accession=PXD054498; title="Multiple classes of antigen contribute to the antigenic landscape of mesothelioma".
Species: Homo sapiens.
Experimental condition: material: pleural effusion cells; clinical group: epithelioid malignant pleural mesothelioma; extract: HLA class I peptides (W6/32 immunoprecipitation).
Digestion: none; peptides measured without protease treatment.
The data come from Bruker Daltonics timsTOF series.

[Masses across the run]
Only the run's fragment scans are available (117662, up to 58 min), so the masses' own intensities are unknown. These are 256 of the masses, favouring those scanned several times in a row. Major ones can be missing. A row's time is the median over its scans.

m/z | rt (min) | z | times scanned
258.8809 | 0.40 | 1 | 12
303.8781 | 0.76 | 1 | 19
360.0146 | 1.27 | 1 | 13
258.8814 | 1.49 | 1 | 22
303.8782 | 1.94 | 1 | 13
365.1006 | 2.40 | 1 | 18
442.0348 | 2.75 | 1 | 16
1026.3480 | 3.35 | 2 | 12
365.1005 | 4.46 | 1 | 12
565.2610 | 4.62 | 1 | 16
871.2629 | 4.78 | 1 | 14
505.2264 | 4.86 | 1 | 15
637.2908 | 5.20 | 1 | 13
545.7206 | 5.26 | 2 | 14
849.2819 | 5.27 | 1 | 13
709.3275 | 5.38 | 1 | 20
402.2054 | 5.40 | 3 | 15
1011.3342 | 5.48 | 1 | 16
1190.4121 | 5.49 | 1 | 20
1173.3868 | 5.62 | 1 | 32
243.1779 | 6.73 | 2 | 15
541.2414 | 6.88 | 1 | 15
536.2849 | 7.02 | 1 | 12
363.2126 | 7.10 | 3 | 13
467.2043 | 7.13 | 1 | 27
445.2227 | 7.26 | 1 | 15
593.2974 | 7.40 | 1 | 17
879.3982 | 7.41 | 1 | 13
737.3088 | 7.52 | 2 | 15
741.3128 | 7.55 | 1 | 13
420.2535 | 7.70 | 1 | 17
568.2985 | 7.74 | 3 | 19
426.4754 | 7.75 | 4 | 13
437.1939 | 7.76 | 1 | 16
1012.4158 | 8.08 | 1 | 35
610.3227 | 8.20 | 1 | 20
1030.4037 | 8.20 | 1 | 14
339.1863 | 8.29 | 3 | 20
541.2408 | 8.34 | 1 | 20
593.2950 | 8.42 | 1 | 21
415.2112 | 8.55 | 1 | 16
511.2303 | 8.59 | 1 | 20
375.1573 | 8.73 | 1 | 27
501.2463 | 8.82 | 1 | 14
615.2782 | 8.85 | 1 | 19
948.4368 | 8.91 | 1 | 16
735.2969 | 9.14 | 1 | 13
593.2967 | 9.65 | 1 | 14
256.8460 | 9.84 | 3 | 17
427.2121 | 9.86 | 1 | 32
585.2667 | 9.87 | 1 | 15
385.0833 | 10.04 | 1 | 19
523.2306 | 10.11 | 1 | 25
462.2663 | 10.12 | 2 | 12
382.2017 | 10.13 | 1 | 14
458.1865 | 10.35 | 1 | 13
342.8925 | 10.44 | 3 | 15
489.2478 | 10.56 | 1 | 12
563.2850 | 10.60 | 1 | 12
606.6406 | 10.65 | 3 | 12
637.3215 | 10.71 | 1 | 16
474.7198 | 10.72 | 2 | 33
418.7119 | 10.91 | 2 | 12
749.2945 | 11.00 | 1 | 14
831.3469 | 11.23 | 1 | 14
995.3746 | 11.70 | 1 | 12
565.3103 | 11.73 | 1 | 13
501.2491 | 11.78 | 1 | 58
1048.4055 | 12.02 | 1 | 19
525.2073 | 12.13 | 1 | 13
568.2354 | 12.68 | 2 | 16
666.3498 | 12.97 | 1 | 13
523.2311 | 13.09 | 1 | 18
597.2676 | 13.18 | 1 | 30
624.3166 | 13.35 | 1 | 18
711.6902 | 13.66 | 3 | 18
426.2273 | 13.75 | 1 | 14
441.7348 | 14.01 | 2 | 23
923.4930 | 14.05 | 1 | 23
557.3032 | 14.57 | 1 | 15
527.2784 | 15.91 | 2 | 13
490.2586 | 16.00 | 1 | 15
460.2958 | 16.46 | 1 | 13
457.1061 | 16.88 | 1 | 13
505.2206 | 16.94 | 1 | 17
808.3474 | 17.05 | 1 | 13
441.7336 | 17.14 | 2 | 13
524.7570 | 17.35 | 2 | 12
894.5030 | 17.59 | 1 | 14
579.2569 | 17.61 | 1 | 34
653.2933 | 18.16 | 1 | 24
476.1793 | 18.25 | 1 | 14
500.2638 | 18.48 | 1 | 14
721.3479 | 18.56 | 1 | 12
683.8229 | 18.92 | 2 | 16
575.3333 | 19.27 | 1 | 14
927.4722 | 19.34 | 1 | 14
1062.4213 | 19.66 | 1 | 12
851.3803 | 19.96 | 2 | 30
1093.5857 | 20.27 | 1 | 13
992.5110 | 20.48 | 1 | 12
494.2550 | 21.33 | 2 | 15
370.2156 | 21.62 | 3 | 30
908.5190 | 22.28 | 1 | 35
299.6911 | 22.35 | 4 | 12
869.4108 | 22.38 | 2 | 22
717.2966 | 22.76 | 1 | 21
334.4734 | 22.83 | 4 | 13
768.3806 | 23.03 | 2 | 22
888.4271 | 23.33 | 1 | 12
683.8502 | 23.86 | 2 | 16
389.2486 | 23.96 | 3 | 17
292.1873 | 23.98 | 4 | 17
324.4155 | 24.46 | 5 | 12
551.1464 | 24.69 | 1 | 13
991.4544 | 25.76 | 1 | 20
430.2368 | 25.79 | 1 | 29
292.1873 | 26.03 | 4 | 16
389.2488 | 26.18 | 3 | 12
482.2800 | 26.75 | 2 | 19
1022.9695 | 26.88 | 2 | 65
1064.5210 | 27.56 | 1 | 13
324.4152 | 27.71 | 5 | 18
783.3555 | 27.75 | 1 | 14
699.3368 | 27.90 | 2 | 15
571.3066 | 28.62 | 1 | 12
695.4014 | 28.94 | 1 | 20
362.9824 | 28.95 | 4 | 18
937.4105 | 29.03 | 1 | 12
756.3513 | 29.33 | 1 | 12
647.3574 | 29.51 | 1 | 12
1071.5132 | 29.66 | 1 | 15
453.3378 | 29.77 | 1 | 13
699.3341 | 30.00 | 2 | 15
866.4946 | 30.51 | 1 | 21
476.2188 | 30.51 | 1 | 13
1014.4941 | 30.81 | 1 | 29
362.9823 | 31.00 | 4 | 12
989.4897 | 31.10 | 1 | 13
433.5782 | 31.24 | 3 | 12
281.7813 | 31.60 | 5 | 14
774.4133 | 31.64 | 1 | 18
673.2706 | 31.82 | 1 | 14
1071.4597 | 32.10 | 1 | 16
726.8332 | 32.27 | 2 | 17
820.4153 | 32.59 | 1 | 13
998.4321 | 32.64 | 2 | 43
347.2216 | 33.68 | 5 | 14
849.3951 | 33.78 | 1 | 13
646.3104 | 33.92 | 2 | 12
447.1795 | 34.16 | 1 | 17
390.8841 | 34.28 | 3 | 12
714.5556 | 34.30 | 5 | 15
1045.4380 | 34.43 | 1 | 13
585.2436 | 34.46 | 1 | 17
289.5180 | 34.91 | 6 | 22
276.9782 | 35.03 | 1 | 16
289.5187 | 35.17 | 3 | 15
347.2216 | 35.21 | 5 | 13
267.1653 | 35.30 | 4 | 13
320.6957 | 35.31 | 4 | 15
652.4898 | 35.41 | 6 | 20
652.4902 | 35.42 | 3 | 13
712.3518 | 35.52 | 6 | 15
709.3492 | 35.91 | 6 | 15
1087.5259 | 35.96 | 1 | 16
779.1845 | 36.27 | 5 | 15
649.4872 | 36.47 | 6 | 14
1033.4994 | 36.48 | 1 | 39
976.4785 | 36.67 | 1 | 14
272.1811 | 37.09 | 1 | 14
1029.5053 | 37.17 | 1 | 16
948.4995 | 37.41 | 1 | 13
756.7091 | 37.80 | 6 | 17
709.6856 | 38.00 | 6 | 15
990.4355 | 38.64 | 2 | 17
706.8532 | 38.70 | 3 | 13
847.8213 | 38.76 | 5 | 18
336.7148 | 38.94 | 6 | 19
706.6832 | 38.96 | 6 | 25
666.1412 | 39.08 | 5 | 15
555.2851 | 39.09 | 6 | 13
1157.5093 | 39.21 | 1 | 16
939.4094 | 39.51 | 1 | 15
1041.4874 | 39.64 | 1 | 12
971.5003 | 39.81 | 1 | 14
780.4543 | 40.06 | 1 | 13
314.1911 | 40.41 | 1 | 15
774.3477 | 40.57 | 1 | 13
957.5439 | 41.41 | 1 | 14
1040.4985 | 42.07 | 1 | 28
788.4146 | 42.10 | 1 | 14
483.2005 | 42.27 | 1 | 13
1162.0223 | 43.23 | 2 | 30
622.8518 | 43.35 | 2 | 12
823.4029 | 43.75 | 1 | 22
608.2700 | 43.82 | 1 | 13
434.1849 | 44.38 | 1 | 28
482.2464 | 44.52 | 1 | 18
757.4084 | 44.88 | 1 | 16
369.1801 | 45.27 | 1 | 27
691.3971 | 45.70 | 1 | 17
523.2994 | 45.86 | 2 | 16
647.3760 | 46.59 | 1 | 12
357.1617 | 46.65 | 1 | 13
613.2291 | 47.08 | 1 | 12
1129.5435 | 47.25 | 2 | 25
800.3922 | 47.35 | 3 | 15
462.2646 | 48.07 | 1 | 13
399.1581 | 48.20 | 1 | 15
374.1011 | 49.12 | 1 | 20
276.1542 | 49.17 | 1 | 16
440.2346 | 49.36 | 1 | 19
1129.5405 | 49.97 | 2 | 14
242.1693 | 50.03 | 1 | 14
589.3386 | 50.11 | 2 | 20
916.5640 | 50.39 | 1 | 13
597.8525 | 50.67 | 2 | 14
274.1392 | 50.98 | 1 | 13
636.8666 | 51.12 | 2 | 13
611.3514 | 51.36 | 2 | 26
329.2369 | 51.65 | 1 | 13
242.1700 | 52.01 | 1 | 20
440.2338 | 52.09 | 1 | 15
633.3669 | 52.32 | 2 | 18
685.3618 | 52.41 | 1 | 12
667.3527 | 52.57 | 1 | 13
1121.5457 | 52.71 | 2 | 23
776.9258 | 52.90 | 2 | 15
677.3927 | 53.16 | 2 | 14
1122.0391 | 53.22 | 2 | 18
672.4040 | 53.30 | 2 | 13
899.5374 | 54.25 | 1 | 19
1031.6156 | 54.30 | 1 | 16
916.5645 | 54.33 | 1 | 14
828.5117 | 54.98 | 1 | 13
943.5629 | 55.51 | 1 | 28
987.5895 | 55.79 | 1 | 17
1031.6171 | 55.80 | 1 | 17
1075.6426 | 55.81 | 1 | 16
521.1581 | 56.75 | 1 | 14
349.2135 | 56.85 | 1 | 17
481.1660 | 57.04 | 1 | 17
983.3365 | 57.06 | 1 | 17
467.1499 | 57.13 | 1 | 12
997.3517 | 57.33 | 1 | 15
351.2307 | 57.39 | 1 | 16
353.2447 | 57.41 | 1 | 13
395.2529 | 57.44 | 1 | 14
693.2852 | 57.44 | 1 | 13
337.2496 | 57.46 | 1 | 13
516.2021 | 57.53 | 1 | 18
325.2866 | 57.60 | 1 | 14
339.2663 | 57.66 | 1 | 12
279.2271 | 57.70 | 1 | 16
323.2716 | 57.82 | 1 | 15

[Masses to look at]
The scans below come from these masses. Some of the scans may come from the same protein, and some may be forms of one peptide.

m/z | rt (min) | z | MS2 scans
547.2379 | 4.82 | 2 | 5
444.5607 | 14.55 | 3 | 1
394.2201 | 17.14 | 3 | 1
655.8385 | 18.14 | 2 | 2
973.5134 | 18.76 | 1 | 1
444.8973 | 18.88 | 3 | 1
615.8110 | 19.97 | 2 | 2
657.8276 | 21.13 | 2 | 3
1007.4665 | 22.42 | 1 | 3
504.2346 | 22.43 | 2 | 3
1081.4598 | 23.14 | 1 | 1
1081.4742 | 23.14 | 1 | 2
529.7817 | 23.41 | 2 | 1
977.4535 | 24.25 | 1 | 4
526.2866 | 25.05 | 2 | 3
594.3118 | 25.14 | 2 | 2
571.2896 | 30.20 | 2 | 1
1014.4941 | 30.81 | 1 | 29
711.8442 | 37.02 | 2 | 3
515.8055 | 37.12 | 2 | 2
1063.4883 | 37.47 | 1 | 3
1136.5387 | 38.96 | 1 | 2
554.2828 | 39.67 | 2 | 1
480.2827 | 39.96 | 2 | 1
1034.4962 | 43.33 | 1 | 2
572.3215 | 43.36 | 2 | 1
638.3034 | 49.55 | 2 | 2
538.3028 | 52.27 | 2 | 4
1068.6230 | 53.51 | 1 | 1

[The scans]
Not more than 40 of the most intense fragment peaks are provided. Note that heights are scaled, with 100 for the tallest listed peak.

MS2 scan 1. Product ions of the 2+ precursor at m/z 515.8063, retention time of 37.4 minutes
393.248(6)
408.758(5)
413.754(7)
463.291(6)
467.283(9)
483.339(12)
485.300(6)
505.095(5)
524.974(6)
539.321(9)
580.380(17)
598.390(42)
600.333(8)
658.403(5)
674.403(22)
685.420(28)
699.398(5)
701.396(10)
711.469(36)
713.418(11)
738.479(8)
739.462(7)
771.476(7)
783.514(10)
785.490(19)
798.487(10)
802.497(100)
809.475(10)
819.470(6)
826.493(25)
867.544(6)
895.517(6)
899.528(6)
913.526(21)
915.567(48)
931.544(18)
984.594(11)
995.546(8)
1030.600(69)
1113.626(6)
What each peak is:
* 674.403 = y6
* 802.497 = y7
* 915.567 = y8
* 485.300 = b4
* 598.390 = b5
* 711.469 = b6
* 826.493 = b7
* 413.754 = b7^2+
* 913.526 = b8
* 580.380 = b5-H2O
* 809.475 = b7-NH3
* 895.517 = b8-H2O
* 1030.600 = precursor
What it could be:
1. DIKKILDSV	0.99
Protein: Large ribosomal subunit protein P2 (RPLP2, P05387)

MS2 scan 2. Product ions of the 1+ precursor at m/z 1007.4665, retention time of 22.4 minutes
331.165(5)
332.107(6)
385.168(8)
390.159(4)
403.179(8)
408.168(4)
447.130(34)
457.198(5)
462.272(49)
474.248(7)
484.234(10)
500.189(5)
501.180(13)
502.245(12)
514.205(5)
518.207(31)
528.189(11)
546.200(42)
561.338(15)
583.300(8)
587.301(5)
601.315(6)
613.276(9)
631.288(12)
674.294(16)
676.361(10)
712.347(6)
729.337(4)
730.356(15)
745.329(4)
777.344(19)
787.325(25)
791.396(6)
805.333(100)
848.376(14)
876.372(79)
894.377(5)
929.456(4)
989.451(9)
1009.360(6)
What each peak is:
* 462.272 = y4
* 561.338 = y5
* 676.361 = y6
* 791.396 = y7
* 332.107 = b3
* 447.130 = b4
* 546.200 = b5
* 674.294 = b6
* 805.333 = b7
* 876.372 = b8
* 528.189 = b5-H2O
* 787.325 = b7-H2O
* 518.207 = a5
* 777.344 = a7
* 848.376 = a8
* 989.451 = precursor-H2O
What it could be:
1. SEDDVKMAL	0.99
Protein: Heterogeneous nuclear ribonucleoprotein F (HNRNPF, P52597)

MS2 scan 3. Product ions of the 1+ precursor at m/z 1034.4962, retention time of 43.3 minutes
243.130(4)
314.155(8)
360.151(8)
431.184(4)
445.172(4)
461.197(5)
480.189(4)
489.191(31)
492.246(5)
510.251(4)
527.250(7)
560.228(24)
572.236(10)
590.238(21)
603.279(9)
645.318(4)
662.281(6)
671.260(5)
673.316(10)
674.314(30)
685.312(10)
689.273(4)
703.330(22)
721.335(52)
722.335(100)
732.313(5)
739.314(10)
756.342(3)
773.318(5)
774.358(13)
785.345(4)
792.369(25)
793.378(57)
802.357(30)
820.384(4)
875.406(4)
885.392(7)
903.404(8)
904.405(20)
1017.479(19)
What each peak is:
* 721.335 = y6
* 792.369 = y7
* 243.130 = b2
* 673.316 = b6
* 802.357 = b7
* 903.404 = b8
* 703.330 = y6-H2O
* 774.358 = y7-H2O
* 885.392 = b8-H2O
* 645.318 = a6
* 875.406 = a8
* 1017.479 = precursor-NH3
* 360.151 = int PDF
* 431.184 = int APDF
* 489.191 = int PDFE
* 590.238 = int PDFET
What it could be:
1. IEAPDFETL	0.99
Protein: MAGUK p55 subfamily member 2 (MPP2, Q14168)

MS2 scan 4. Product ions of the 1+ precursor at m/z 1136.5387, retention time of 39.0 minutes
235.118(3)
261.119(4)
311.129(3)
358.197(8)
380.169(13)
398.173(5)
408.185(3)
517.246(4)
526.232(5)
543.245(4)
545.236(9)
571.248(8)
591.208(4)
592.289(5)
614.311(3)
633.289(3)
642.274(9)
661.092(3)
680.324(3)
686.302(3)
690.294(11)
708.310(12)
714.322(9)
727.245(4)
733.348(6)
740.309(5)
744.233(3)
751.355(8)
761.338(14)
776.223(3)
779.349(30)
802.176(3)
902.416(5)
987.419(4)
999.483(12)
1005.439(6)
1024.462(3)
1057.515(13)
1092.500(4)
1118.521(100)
What each peak is:
* 358.197 = y3
* 592.289 = y5
* 902.416 = y7
* 999.483 = y8
* 235.118 = b2
* 398.173 = b3
* 545.236 = b4
* 708.310 = b5
* 779.349 = b6
* 1005.439 = b8
* 690.294 = b5-H2O
* 761.338 = b6-H2O
* 987.419 = b8-H2O
* 517.246 = a4
* 680.324 = a5
* 751.355 = a6
* 1118.521 = precursor-H2O
* 261.119 = int PY
* 408.185 = int PYF
* 571.248 = int PYFY
What it could be:
1. HPYFYAPEL	0.99
Protein: Albumin (ALB, P02768)

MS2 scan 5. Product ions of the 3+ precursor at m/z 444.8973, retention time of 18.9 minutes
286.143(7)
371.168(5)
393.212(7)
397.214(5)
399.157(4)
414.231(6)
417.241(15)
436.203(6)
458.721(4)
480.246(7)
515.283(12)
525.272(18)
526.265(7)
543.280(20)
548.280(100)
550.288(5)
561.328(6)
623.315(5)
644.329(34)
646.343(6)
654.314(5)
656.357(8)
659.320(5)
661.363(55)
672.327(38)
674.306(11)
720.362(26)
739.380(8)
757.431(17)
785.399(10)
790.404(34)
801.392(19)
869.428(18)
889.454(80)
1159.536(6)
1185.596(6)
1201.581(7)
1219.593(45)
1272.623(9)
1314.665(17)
What each peak is:
* 417.241 = y3
* 548.280 = y4
* 661.363 = y5
* 790.404 = y6
* 286.143 = b2
* 414.231 = b3
* 543.280 = b4
* 672.327 = b5
* 785.399 = b6
* 393.212 = b6^2+
* 458.721 = b7^2+
* 1201.581 = b9
* 644.329 = y5-NH3
* 1159.536 = y9-NH3
* 397.214 = b3-NH3
* 525.272 = b4-H2O
* 526.265 = b4-NH3
* 654.314 = b5-H2O
* 515.283 = a4
What it could be:
1. REKEELMERL	0.99
Protein: Moesin (MSN, P26038) (or a close relative)

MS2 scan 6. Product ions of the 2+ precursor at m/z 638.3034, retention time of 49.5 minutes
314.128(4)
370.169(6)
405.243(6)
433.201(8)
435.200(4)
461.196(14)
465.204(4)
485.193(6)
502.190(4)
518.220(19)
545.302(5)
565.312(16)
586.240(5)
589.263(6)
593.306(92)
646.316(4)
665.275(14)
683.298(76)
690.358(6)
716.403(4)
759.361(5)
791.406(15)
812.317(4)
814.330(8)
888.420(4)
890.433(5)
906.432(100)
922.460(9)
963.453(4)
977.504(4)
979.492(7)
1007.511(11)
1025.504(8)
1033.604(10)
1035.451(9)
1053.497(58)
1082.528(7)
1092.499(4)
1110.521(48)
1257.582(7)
What each peak is:
* 370.169 = y3
* 485.193 = y4
* 586.240 = y5
* 683.298 = y6
* 814.330 = y7
* 405.243 = b3
* 593.306 = b5
* 690.358 = b6
* 791.406 = b7
* 906.432 = b8
* 1053.497 = b9
* 1110.521 = b10
* 888.420 = b8-H2O
* 1092.499 = b10-H2O
* 565.312 = a5
* 1025.504 = a9
* 1082.528 = a10
* 314.128 = int PTD
* 461.196 = int PTDF
* 518.220 = int PTDFG
What it could be:
1. KLYGMPTDFGF	0.99
Protein: Growth factor receptor-bound protein 7 (GRB7, Q14451)

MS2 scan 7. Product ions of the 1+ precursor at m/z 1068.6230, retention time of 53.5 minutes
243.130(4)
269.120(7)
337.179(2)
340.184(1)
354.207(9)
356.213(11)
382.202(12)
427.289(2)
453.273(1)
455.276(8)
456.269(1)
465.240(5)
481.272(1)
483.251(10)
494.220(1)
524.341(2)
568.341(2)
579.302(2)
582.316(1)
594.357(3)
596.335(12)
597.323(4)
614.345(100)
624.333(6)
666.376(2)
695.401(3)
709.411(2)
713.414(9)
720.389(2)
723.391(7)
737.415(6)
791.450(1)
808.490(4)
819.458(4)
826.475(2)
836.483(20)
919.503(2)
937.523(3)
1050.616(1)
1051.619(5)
What each peak is:
* 614.345 = y6
* 713.414 = y7
* 826.475 = y8
* 243.130 = b2
* 356.213 = b3
* 455.276 = b4
* 666.376 = b6
* 723.391 = b7
* 836.483 = b8
* 937.523 = b9
* 596.335 = y6-H2O
* 597.323 = y6-NH3
* 695.401 = y7-H2O
* 808.490 = y8-H2O
* 819.458 = b8-NH3
* 919.503 = b9-H2O
* 427.289 = a4
* 1050.616 = precursor-H2O
* 269.120 = int PNG
* 382.202 = int PNGI
* 483.251 = int PNGIT
What it could be:
1. LEIVPNGITL	0.99
Protein: Heterogeneous nuclear ribonucleoprotein F (HNRNPF, P52597) (or a close relative)

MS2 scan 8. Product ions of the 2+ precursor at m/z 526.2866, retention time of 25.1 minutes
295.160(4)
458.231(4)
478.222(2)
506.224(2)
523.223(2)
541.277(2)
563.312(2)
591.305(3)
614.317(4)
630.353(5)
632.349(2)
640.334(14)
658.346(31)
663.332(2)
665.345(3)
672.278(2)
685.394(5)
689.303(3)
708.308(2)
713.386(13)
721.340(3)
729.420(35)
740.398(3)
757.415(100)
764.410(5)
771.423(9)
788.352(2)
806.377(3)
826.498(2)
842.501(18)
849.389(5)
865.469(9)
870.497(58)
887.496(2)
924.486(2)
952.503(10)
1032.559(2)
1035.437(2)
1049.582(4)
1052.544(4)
What each peak is:
* 295.160 = y2
* 865.469 = y7
* 952.503 = y8
* 458.231 = b4
* 658.346 = b6
* 757.415 = b7
* 870.497 = b8
* 640.334 = b6-H2O
* 630.353 = a6
* 729.420 = a7
* 842.501 = a8
What it could be:
1. VSDRVTVLY	0.99
Protein: Ubiquinone biosynthesis monooxygenase COQ6, mitochondrial (COQ6, Q9Y2Z9)

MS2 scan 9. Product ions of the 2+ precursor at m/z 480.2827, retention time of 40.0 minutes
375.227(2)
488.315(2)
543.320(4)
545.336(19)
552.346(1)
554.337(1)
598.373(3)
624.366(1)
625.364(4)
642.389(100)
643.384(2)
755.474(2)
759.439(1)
What each peak is:
* 545.336 = b5
* 642.389 = b6
* 755.474 = b7
* 624.366 = b6-H2O
* 625.364 = b6-NH3
* 643.384 = b6 iso1
What it could be:
1. GFLKVPIW	0.65
2. MRALAVLSV	0.10
Protein: Ubiquitin carboxyl-terminal hydrolase 40 (USP40, Q9NVE5), if the peptide is right

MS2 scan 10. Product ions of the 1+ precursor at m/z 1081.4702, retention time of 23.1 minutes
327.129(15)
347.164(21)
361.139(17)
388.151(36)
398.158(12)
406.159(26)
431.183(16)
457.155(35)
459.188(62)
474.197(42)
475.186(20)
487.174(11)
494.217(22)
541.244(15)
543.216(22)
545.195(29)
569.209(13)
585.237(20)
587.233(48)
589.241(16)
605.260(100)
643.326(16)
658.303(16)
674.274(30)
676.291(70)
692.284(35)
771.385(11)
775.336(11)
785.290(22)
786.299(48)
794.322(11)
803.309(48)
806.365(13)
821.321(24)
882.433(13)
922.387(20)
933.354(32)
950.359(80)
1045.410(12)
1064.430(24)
What each peak is:
* 676.291 = y6
* 406.159 = b3
* 605.260 = b5
* 692.284 = b6
* 821.321 = b7
* 950.359 = b8
* 658.303 = y6-H2O
* 806.365 = y7-NH3
* 459.188 = b4-H2O
* 587.233 = b5-H2O
* 674.274 = b6-H2O
* 803.309 = b7-H2O
* 933.354 = b8-NH3
* 1064.430 = precursor-NH3
* 347.164 = int FAQ
What it could be:
1. EEFAQSEEL	0.90
2. DETKMSEEI	0.10
Protein: Drebrin (DBN1, Q16643)

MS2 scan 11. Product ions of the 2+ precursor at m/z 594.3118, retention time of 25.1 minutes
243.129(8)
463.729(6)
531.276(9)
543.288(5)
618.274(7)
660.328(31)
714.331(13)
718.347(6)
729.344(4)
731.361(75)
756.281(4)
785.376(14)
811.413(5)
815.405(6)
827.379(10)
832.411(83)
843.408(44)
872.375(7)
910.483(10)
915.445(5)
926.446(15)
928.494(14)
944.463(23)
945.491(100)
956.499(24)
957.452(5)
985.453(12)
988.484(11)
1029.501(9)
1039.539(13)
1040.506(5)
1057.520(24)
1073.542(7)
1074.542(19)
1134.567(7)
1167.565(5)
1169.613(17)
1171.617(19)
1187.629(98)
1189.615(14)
What each peak is:
* 531.276 = y4
* 660.328 = y5
* 731.361 = y6
* 832.411 = y7
* 945.491 = y8
* 1074.542 = y9
* 243.129 = b2
* 714.331 = y6-NH3
* 815.405 = y7-NH3
* 1057.520 = y9-NH3
* 1187.629 = precursor
What it could be:
1. LELTAENERL	0.99
Protein: CCAAT/enhancer-binding protein beta (CEBPB, P17676)

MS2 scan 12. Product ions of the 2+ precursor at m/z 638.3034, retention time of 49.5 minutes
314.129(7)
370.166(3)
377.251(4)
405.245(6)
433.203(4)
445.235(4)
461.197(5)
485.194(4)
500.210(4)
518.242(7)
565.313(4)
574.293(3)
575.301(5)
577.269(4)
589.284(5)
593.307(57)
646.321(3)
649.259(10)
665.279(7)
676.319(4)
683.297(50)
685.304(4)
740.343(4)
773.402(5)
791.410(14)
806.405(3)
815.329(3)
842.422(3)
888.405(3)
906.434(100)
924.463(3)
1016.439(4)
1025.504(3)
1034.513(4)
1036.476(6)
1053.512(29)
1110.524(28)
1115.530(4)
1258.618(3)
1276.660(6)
Same precursor as scan 6 and at about the same time. Shared peaks include that scan's b5, b7, b8, b9, b10, y3, y4 and y6.
What each peak is:
* 370.166 = y3
* 485.194 = y4
* 683.297 = y6
* 405.245 = b3
* 593.307 = b5
* 791.410 = b7
* 906.434 = b8
* 1053.512 = b9
* 1110.524 = b10
* 665.279 = y6-H2O
* 445.235 = b4-NH3
* 575.301 = b5-H2O
* 773.402 = b7-H2O
* 888.405 = b8-H2O
* 1036.476 = b9-NH3
* 518.242 = b9-H2O^2+
* 377.251 = a3
* 565.313 = a5
* 1025.504 = a9
* 314.129 = int PTD
* 461.197 = int PTDF
What it could be:
1. KLYGMPTDFGF	0.99
Protein: Growth factor receptor-bound protein 7 (GRB7, Q14451)

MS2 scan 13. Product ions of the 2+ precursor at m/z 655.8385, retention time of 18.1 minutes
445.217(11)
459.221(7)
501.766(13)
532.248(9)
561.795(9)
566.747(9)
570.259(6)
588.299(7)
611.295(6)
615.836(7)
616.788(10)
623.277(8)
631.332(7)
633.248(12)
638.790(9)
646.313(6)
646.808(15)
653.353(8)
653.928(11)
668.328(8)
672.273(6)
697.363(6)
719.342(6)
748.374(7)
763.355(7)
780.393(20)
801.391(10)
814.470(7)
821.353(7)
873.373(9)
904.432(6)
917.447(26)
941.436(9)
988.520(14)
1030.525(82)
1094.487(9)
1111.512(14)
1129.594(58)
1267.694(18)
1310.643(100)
What each peak is:
* 780.393 = b7
* 917.447 = b8
* 459.221 = b8^2+
* 1030.525 = b9
* 1129.594 = b10
* 532.248 = y9-H2O^2+
* 763.355 = b7-NH3
What it could be:
1. KTFSQTSHLVY	0.90
Protein: Zinc finger protein 320 (ZNF320, A2RRD8)

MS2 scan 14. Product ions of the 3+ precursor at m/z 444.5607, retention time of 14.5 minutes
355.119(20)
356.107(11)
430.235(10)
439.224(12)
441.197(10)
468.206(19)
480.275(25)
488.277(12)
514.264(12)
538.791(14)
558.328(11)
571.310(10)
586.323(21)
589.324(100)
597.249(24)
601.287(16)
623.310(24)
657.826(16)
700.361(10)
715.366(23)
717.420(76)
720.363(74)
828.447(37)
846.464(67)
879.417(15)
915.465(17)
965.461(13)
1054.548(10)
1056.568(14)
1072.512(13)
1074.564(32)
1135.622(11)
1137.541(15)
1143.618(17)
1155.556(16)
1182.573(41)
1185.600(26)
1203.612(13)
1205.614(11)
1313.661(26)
What each peak is:
* 488.277 = y4
* 589.324 = y5
* 717.420 = y6
* 846.464 = y7
* 480.275 = y8^2+
* 1074.564 = y9
* 1203.612 = y10
* 571.310 = y5-H2O
* 828.447 = y7-H2O
* 1056.568 = y9-H2O
* 1185.600 = y10-H2O
* 355.119 = b3-H2O
* 356.107 = b3-NH3
* 468.206 = b4-H2O
* 597.249 = b5-H2O
* 1182.573 = b10-H2O
What it could be:
1. QEDLEKTRAEL	0.99
Protein: Moesin (MSN, P26038)

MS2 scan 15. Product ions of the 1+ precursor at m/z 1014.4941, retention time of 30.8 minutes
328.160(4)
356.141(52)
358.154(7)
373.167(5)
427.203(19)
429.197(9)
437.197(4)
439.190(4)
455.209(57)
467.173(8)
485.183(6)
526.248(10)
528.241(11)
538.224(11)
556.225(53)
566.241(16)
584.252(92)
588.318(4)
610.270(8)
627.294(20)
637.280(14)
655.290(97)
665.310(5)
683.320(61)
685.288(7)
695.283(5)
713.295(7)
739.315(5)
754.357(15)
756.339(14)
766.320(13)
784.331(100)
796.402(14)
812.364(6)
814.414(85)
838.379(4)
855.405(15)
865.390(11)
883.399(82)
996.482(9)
What each peak is:
* 588.318 = y5
* 814.414 = y7
* 556.225 = b5
* 655.290 = b6
* 784.331 = b7
* 883.399 = b8
* 796.402 = y7-H2O
* 637.280 = b6-H2O
* 766.320 = b7-H2O
* 865.390 = b8-H2O
* 627.294 = a6
* 756.339 = a7
* 855.405 = a8
* 996.482 = precursor-H2O
* 356.141 = int EPE
* 358.154 = int EEV
* 455.209 = int PEEV
* 485.183 = int EPEE
* 584.252 = int PEEVE
* 683.320 = int PEEVEV
What it could be:
1. AEPEEVEVL	0.80
2. EAPEEVEVL	0.20
Protein: MORF4 family-associated protein 1 (MRFAP1, Q9Y605), if the peptide is right

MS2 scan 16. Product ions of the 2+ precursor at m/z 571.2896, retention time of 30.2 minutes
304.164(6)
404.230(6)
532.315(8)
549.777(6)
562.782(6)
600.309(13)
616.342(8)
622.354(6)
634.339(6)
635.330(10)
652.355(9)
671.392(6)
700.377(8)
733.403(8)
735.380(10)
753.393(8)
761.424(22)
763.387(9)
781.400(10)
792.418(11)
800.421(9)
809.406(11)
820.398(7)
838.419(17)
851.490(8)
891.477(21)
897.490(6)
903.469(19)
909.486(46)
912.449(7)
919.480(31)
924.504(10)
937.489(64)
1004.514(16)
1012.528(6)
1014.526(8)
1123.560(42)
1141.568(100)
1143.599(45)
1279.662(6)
What each peak is:
* 304.164 = y2
* 903.469 = y7
* 1004.514 = y8
* 652.355 = b5
* 781.400 = b6
* 838.419 = b7
* 937.489 = b8
* 634.339 = b5-H2O
* 635.330 = b5-NH3
* 763.387 = b6-H2O
* 820.398 = b7-H2O
* 919.480 = b8-H2O
* 753.393 = a6
* 909.486 = a8
* 562.782 = precursor-NH3^2+
* 1141.568 = precursor
What it could be:
1. HTVKWEGVW	0.99
Protein: Sorting and assembly machinery component 50 homolog (SAMM50, Q9Y512)

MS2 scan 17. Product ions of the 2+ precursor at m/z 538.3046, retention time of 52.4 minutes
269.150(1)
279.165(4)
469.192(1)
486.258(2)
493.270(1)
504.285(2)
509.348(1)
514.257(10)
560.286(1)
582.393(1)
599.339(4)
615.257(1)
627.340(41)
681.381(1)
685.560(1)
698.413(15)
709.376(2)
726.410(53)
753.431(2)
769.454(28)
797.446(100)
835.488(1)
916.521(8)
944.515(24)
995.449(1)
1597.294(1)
What each peak is:
* 279.165 = y2
* 514.257 = b4
* 627.340 = b5
* 726.410 = b6
* 797.446 = b7
* 944.515 = b8
* 709.376 = b6-NH3
* 486.258 = a4
* 599.339 = a5
* 698.413 = a6
* 769.454 = a7
* 916.521 = a8
What it could be:
1. REVELVAFL	0.99
Protein: 2'-5'-oligoadenylate synthase-like protein (OASL, Q15646)

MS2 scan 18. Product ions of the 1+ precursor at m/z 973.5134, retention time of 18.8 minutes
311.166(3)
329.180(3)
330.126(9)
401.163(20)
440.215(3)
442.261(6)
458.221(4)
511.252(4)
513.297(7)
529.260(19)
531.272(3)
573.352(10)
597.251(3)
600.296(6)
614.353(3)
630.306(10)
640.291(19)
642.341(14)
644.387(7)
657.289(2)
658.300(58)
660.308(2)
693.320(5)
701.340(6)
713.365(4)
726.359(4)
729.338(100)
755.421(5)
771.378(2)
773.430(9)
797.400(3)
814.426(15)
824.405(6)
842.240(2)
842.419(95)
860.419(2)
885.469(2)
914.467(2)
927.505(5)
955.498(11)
What each peak is:
* 573.352 = y5
* 644.387 = y6
* 773.430 = y7
* 330.126 = b3
* 401.163 = b4
* 529.260 = b5
* 658.300 = b6
* 729.338 = b7
* 842.419 = b8
* 755.421 = y7-H2O
* 885.469 = y8-NH3
* 511.252 = b5-H2O
* 640.291 = b6-H2O
* 824.405 = b8-H2O
* 630.306 = a6
* 701.340 = a7
* 814.426 = a8
* 955.498 = precursor-H2O
* 311.166 = int EAK-H2O
* 329.180 = int EAK
* 442.261 = int KEAL
* 458.221 = int EEAK
What it could be:
1. AEEAKEALL	0.99
Protein: Moesin (MSN, P26038)

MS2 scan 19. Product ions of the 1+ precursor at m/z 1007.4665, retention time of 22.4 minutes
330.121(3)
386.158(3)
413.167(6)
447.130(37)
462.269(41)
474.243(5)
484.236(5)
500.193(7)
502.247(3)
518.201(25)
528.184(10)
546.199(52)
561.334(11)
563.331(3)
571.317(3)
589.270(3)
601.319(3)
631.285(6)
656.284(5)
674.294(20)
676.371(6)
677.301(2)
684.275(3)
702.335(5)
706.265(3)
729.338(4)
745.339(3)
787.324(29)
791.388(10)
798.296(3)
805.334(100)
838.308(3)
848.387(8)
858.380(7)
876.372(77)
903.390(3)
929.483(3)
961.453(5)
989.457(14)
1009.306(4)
Same precursor as scan 2 and at about the same time. The peaks in common include scan 2's b5, b6, b7, b8, y4, y5, y6 and y7.
What each peak is:
* 462.269 = y4
* 561.334 = y5
* 676.371 = y6
* 791.388 = y7
* 447.130 = b4
* 546.199 = b5
* 674.294 = b6
* 805.334 = b7
* 876.372 = b8
* 903.390 = y8-NH3
* 528.184 = b5-H2O
* 656.284 = b6-H2O
* 787.324 = b7-H2O
* 518.201 = a5
* 989.457 = precursor-H2O
* 330.121 = int DDV
What it could be:
1. SEDDVKMAL	0.99
Protein: Heterogeneous nuclear ribonucleoprotein F (HNRNPF, P52597)

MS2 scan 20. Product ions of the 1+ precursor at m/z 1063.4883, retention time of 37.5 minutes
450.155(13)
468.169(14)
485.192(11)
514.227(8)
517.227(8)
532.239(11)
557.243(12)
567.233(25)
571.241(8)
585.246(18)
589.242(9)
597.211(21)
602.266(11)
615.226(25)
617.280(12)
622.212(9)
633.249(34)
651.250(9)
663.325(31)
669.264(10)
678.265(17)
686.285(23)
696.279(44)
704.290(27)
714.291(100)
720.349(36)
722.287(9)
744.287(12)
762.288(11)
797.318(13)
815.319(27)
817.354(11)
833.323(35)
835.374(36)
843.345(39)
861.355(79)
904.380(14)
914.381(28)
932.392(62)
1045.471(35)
What each peak is:
* 663.325 = y6
* 720.349 = y7
* 835.374 = y8
* 585.246 = b6
* 714.291 = b7
* 861.355 = b8
* 932.392 = b9
* 567.233 = b6-H2O
* 696.279 = b7-H2O
* 843.345 = b8-H2O
* 914.381 = b9-H2O
* 557.243 = a6
* 686.285 = a7
* 1045.471 = precursor-H2O
* 532.239 = int PSEFA
What it could be:
1. VEDGPSEFAL	0.99
Protein: Ras association domain-containing protein 4 (RASSF4, Q9H2L5)

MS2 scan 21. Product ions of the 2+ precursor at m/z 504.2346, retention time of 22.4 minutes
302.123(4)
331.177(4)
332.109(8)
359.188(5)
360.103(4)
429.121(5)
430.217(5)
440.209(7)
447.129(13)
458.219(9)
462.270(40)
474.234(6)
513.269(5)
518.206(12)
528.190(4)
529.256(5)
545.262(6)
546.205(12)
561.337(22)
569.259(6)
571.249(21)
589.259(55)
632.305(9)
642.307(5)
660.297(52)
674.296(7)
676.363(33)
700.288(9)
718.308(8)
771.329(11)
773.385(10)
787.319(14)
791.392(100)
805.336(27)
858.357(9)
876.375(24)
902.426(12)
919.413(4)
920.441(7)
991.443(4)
Same neutral mass as scan 2, in a different charge state and at about the same time. Shared peaks include that scan's b5, b6, b7, b8, y4, y5, y6 and y7.
What each peak is:
* 462.270 = y4
* 561.337 = y5
* 676.363 = y6
* 791.392 = y7
* 920.441 = y8
* 332.109 = b3
* 447.129 = b4
* 546.205 = b5
* 674.296 = b6
* 805.336 = b7
* 876.375 = b8
* 773.385 = y7-H2O
* 902.426 = y8-H2O
* 429.121 = b4-H2O
* 528.190 = b5-H2O
* 787.319 = b7-H2O
* 858.357 = b8-H2O
* 518.206 = a5
* 331.177 = int KMA
* 360.103 = int EDD
* 458.219 = int DDVK
* 474.234 = int DVKM
What it could be:
1. SEDDVKMAL	0.99
Protein: Heterogeneous nuclear ribonucleoprotein F (HNRNPF, P52597)

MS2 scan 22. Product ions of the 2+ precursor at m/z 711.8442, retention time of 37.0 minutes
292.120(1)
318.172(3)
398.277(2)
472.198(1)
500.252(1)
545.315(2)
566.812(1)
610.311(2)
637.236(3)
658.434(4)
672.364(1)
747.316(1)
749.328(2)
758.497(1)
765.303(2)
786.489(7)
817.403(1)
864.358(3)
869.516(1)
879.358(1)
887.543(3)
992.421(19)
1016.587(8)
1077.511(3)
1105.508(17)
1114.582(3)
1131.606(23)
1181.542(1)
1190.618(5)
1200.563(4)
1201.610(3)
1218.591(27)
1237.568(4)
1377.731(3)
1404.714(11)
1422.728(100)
What each peak is:
* 318.172 = y2
* 749.328 = b6
* 864.358 = b7
* 992.421 = b8
* 1105.508 = b9
* 1218.591 = b10
* 1200.563 = b10-H2O
* 1077.511 = a9
* 472.198 = int DDQL
What it could be:
1. KVYENDDQLLW	0.95
Protein: Mesoderm induction early response protein 1 (MIER1, Q8N108)

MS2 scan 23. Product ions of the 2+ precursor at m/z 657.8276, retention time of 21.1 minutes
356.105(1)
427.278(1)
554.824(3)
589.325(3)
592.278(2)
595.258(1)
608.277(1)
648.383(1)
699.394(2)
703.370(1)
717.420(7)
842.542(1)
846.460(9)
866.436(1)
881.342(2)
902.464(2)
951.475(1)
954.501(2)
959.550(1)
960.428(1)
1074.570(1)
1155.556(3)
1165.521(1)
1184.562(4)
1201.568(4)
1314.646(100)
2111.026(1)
Compared with scan 14, this peptide measures about 17.02 Da lighter. Shared peaks include that scan's y5, y6, y7 and y9.
What each peak is:
* 589.325 = y5
* 717.420 = y6
* 846.460 = y7
* 959.550 = y8
* 1074.570 = y9
* 356.105 = b3
* 592.278 = b10^2+
* 1314.646 = precursor
What it could be:
1. [Gln->pyro-Glu]-QEDLEKTRAEL	0.99
Protein: Moesin (MSN, P26038)

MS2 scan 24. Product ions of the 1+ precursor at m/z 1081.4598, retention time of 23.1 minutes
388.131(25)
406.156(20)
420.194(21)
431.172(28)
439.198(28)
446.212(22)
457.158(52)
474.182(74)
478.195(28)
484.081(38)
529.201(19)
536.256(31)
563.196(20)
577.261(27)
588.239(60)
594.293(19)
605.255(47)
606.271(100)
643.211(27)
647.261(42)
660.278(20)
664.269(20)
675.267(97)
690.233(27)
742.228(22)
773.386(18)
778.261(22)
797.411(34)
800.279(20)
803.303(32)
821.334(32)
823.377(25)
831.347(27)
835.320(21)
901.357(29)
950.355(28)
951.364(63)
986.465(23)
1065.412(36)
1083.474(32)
The same precursor as scan 10 and at about the same time. Recurring here: scan 10's b3, b5, b7 and b8.
What each peak is:
* 823.377 = y7
* 406.156 = b3
* 605.255 = b5
* 821.334 = b7
* 950.355 = b8
* 588.239 = b5-NH3
* 675.267 = b6-NH3
* 803.303 = b7-H2O
* 577.261 = a5
* 474.182 = int QSEE
What it could be:
1. EEFAQSEEL	0.98
Protein: Drebrin (DBN1, Q16643)

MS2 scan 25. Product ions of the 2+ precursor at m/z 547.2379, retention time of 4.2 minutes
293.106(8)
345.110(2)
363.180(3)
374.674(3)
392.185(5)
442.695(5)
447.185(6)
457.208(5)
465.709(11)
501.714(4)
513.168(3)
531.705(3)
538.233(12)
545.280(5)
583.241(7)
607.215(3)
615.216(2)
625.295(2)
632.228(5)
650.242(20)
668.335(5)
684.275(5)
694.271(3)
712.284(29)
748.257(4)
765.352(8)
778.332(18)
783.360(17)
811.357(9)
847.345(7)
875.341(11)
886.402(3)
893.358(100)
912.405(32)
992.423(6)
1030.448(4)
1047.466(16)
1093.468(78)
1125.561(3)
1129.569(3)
What each peak is:
* 650.242 = y5
* 778.332 = y6
* 893.358 = y7
* 447.185 = y7^2+
* 992.423 = y8
* 668.335 = b6
* 783.360 = b7
* 392.185 = b7^2+
* 912.405 = b8
* 632.228 = y5-H2O
* 875.341 = y7-H2O
* 765.352 = b7-H2O
* 538.233 = precursor-H2O^2+
* 1093.468 = precursor
What it could be:
1. TVDKHSDEY	0.99
Protein: CCAAT/enhancer-binding protein beta (CEBPB, P17676)

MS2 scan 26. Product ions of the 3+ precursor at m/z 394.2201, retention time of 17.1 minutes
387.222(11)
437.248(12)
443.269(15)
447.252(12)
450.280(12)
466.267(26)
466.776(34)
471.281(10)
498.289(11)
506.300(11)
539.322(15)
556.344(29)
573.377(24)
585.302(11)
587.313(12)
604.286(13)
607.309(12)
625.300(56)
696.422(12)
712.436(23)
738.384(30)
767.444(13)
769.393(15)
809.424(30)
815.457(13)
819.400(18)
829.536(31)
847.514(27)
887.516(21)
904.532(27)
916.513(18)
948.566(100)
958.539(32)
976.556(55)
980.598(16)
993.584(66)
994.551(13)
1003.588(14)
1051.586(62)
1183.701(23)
What each peak is:
* 625.300 = y4
* 738.384 = y5
* 809.424 = y6
* 443.269 = b4
* 556.344 = b5
* 712.436 = b6
* 976.556 = b8
* 607.309 = y4-H2O
* 539.322 = b5-NH3
* 958.539 = b8-H2O
* 948.566 = a8
What it could be:
1. RSKAIRYTW	0.99
Protein: Ubiquinone biosynthesis monooxygenase COQ6, mitochondrial (COQ6, Q9Y2Z9)

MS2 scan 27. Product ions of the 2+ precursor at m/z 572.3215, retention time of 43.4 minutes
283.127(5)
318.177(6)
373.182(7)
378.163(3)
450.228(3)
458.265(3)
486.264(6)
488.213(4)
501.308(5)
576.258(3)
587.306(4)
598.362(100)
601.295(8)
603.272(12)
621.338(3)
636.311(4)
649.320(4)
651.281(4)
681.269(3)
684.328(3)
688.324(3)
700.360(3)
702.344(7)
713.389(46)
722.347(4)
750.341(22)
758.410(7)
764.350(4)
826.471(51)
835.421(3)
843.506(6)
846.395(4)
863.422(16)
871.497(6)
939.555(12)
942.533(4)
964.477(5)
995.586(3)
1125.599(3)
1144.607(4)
What each peak is:
* 713.389 = y5
* 318.177 = b3
* 826.471 = b7
* 939.555 = b8
What it could be:
1. FIGIFTFLW	0.35
2. VLERTGGLLGE	0.15
Protein: Protein ARV1 (ARV1, Q9H2C2), if the peptide is right
Likely interfering peptide: SERDVYLTY/2 at m/z 573.27, with y2 283.127, b3 373.182, b4 488.213, b6 750.341, b7 863.422, b8 964.477

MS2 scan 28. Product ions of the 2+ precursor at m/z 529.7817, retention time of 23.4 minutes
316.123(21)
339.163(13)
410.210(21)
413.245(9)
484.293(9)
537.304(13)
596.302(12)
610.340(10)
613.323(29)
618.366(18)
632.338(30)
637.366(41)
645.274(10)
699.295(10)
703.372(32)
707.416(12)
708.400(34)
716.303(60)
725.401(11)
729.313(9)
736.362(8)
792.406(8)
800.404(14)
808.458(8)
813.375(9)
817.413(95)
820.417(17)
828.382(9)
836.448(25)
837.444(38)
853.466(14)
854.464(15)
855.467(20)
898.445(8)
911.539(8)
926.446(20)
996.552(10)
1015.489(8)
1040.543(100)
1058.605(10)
What each peak is:
* 632.338 = y5
* 703.372 = y6
* 817.413 = y7
* 854.464 = b8
* 316.123 = y2-H2O
* 800.404 = y7-NH3
* 339.163 = b3-NH3
* 410.210 = b4-NH3
* 537.304 = b5-H2O
* 637.366 = b6-NH3
* 707.416 = b7-H2O
* 708.400 = b7-NH3
* 836.448 = b8-H2O
* 837.444 = b8-NH3
* 413.245 = int NAKV
What it could be:
1. QINAKVAEW	0.98
Protein: RuvB-like 2 (RUVBL2, Q9Y230)

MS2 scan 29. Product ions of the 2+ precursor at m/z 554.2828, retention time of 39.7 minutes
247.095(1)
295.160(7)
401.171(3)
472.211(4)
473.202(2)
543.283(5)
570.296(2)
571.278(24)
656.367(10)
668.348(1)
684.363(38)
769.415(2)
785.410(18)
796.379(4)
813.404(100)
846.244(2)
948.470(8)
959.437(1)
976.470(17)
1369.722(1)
What each peak is:
* 295.160 = y2
* 401.171 = b3
* 472.211 = b4
* 571.278 = b5
* 684.363 = b6
* 813.404 = b7
* 976.470 = b8
* 796.379 = b7-NH3
* 959.437 = b8-NH3
* 543.283 = a5
* 656.367 = a6
* 785.410 = a7
* 948.470 = a8
What it could be:
1. REDAVLEYL	0.99
Protein: Moesin (MSN, P26038)

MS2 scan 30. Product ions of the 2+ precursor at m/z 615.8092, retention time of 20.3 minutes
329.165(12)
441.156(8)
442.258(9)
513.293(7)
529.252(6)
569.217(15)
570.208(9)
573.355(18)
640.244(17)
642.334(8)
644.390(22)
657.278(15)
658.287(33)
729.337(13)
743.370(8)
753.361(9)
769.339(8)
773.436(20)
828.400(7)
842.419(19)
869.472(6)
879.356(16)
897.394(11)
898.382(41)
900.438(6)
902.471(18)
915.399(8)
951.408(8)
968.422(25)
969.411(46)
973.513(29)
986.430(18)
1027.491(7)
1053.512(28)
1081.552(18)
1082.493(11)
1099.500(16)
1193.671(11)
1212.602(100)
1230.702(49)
Compared with scan 18, the neutral mass is about 257.10 Da heavier. The peaks in common include that scan's y5, y6 and y7. Shifted by that mass: that scan's b6 to 915.399 (b8 here), b7 to 986.430 (b9 here), b8 to 1099.500 (b10 here).
What each peak is:
* 573.355 = y5
* 644.390 = y6
* 773.436 = y7
* 902.471 = y8
* 973.513 = y9
* 915.399 = b8
* 986.430 = b9
* 1099.500 = b10
* 441.156 = b4-NH3
* 569.217 = b5-H2O
* 570.208 = b5-NH3
* 640.244 = b6-H2O
* 769.339 = b7-NH3
* 897.394 = b8-H2O
* 898.382 = b8-NH3
* 968.422 = b9-H2O
* 969.411 = b9-NH3
* 1082.493 = b10-NH3
* 442.258 = int KEAL
What it could be:
1. QEAEEAKEALL	0.99
Protein: Moesin (MSN, P26038)

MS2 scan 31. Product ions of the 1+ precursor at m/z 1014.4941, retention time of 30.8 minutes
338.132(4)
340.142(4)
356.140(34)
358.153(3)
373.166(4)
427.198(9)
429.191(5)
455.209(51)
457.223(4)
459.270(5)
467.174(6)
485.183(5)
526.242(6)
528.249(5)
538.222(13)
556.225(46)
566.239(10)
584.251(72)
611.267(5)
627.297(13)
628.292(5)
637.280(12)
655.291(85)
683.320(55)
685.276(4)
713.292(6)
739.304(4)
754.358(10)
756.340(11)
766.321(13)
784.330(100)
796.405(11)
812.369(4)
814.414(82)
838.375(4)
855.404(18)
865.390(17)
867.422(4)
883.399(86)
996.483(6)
What each peak is:
* 814.414 = y7
* 556.225 = b5
* 655.291 = b6
* 784.330 = b7
* 883.399 = b8
* 796.405 = y7-H2O
* 637.280 = b6-H2O
* 766.321 = b7-H2O
* 865.390 = b8-H2O
* 627.297 = a6
* 756.340 = a7
* 855.404 = a8
* 996.483 = precursor-H2O
* 338.132 = int EPE-H2O
* 356.140 = int EPE
* 358.153 = int EEV
* 455.209 = int PEEV
* 457.223 = int EVEV
* 485.183 = int EPEE
* 584.251 = int PEEVE
* 683.320 = int PEEVEV
* 628.292 = a6 iso1
What it could be:
1. AEPEEVEVL	0.70
2. EAPEEVEVL	0.30
Protein: MORF4 family-associated protein 1 (MRFAP1, Q9Y605), if the peptide is right

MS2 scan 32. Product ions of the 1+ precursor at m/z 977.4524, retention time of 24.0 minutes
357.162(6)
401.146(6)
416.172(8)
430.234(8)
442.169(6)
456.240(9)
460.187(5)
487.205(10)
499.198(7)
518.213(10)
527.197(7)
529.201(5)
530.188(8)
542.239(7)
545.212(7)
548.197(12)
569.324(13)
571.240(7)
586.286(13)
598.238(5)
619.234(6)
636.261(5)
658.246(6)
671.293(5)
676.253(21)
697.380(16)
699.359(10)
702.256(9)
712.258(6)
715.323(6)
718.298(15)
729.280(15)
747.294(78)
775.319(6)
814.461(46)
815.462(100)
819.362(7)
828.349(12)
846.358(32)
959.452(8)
What each peak is:
* 548.197 = b5
* 676.253 = b6
* 747.294 = b7
* 846.358 = b8
* 699.359 = y7-H2O
* 401.146 = b4-H2O
* 530.188 = b5-H2O
* 658.246 = b6-H2O
* 729.280 = b7-H2O
* 828.349 = b8-H2O
* 959.452 = precursor-H2O
* 416.172 = int SAEQ
What it could be:
1. MESAEQAVL	0.99
Protein: Drebrin (DBN1, Q16643)

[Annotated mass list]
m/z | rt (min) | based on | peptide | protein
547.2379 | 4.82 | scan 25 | TVDKHSDEY | CEBPB
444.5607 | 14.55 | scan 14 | QEDLEKTRAEL | MSN
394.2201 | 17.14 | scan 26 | RSKAIRYTW | COQ6
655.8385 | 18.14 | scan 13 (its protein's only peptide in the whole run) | KTFSQTSHLVY | ZNF320 (rests on one peptide)
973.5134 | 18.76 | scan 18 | AEEAKEALL | MSN
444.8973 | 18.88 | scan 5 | REKEELMERL | MSN (or a close relative)
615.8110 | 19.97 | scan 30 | QEAEEAKEALL | MSN
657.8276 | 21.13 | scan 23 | [Gln->pyro-Glu]-QEDLEKTRAEL | MSN
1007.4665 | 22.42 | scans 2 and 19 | SEDDVKMAL | HNRNPF
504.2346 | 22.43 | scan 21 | SEDDVKMAL | HNRNPF
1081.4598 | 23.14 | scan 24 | EEFAQSEEL | DBN1
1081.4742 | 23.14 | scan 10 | EEFAQSEEL | DBN1
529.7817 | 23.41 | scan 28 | QINAKVAEW | RUVBL2
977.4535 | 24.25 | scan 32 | MESAEQAVL | DBN1
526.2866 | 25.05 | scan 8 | VSDRVTVLY | COQ6
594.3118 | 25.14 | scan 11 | LELTAENERL | CEBPB
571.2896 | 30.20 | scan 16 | HTVKWEGVW | SAMM50
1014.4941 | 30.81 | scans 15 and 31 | AEPEEVEVL (uncertain) | MRFAP1, if the peptide is right
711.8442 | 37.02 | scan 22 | KVYENDDQLLW | MIER1
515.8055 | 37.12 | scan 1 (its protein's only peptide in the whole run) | DIKKILDSV | RPLP2 (rests on one peptide)
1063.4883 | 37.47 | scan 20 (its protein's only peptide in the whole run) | VEDGPSEFAL | RASSF4 (rests on one peptide)
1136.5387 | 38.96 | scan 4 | HPYFYAPEL | ALB
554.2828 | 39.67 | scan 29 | REDAVLEYL | MSN
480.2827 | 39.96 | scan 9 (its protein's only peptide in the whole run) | GFLKVPIW (uncertain) | USP40, if the peptide is right (rests on one peptide)
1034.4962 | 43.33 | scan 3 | IEAPDFETL | MPP2
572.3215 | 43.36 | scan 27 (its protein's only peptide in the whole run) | FIGIFTFLW (only a guess) | ARV1, if the peptide is right (rests on one peptide)
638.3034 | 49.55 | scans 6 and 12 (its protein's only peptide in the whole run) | KLYGMPTDFGF | GRB7 (rests on one peptide)
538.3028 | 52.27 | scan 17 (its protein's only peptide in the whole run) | REVELVAFL | OASL (rests on one peptide)
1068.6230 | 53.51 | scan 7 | LEIVPNGITL | HNRNPF (or a close relative)

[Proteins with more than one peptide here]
- Scans 2, 7, 19 and 21: 2 peptides of Heterogeneous nuclear ribonucleoprotein F (HNRNPF, P52597). These scans cover residues 63-71 and 134-143 of its 415 residues. 1 of the peptides could also come from a close relative.
- Scans 5, 14, 18, 23, 29 and 30: 5 peptides of Moesin (MSN, P26038). These scans cover residues 184-192, 342-351, 394-404 and 453-463 of its 577 residues. 1 of the peptides could also come from a close relative.
- Scans 8 and 26: 2 peptides of Ubiquinone biosynthesis monooxygenase COQ6, mitochondrial (COQ6, Q9Y2Z9). These scans cover residues 159-176 of its 468 residues.
- Scans 10, 24 and 32: 2 peptides of Drebrin (DBN1, Q16643). These scans cover residues 424-432 and 604-612 of its 649 residues.
- Scans 11 and 25: 2 peptides of CCAAT/enhancer-binding protein beta (CEBPB, P17676). These scans cover residues 266-274 and 304-313 of its 345 residues.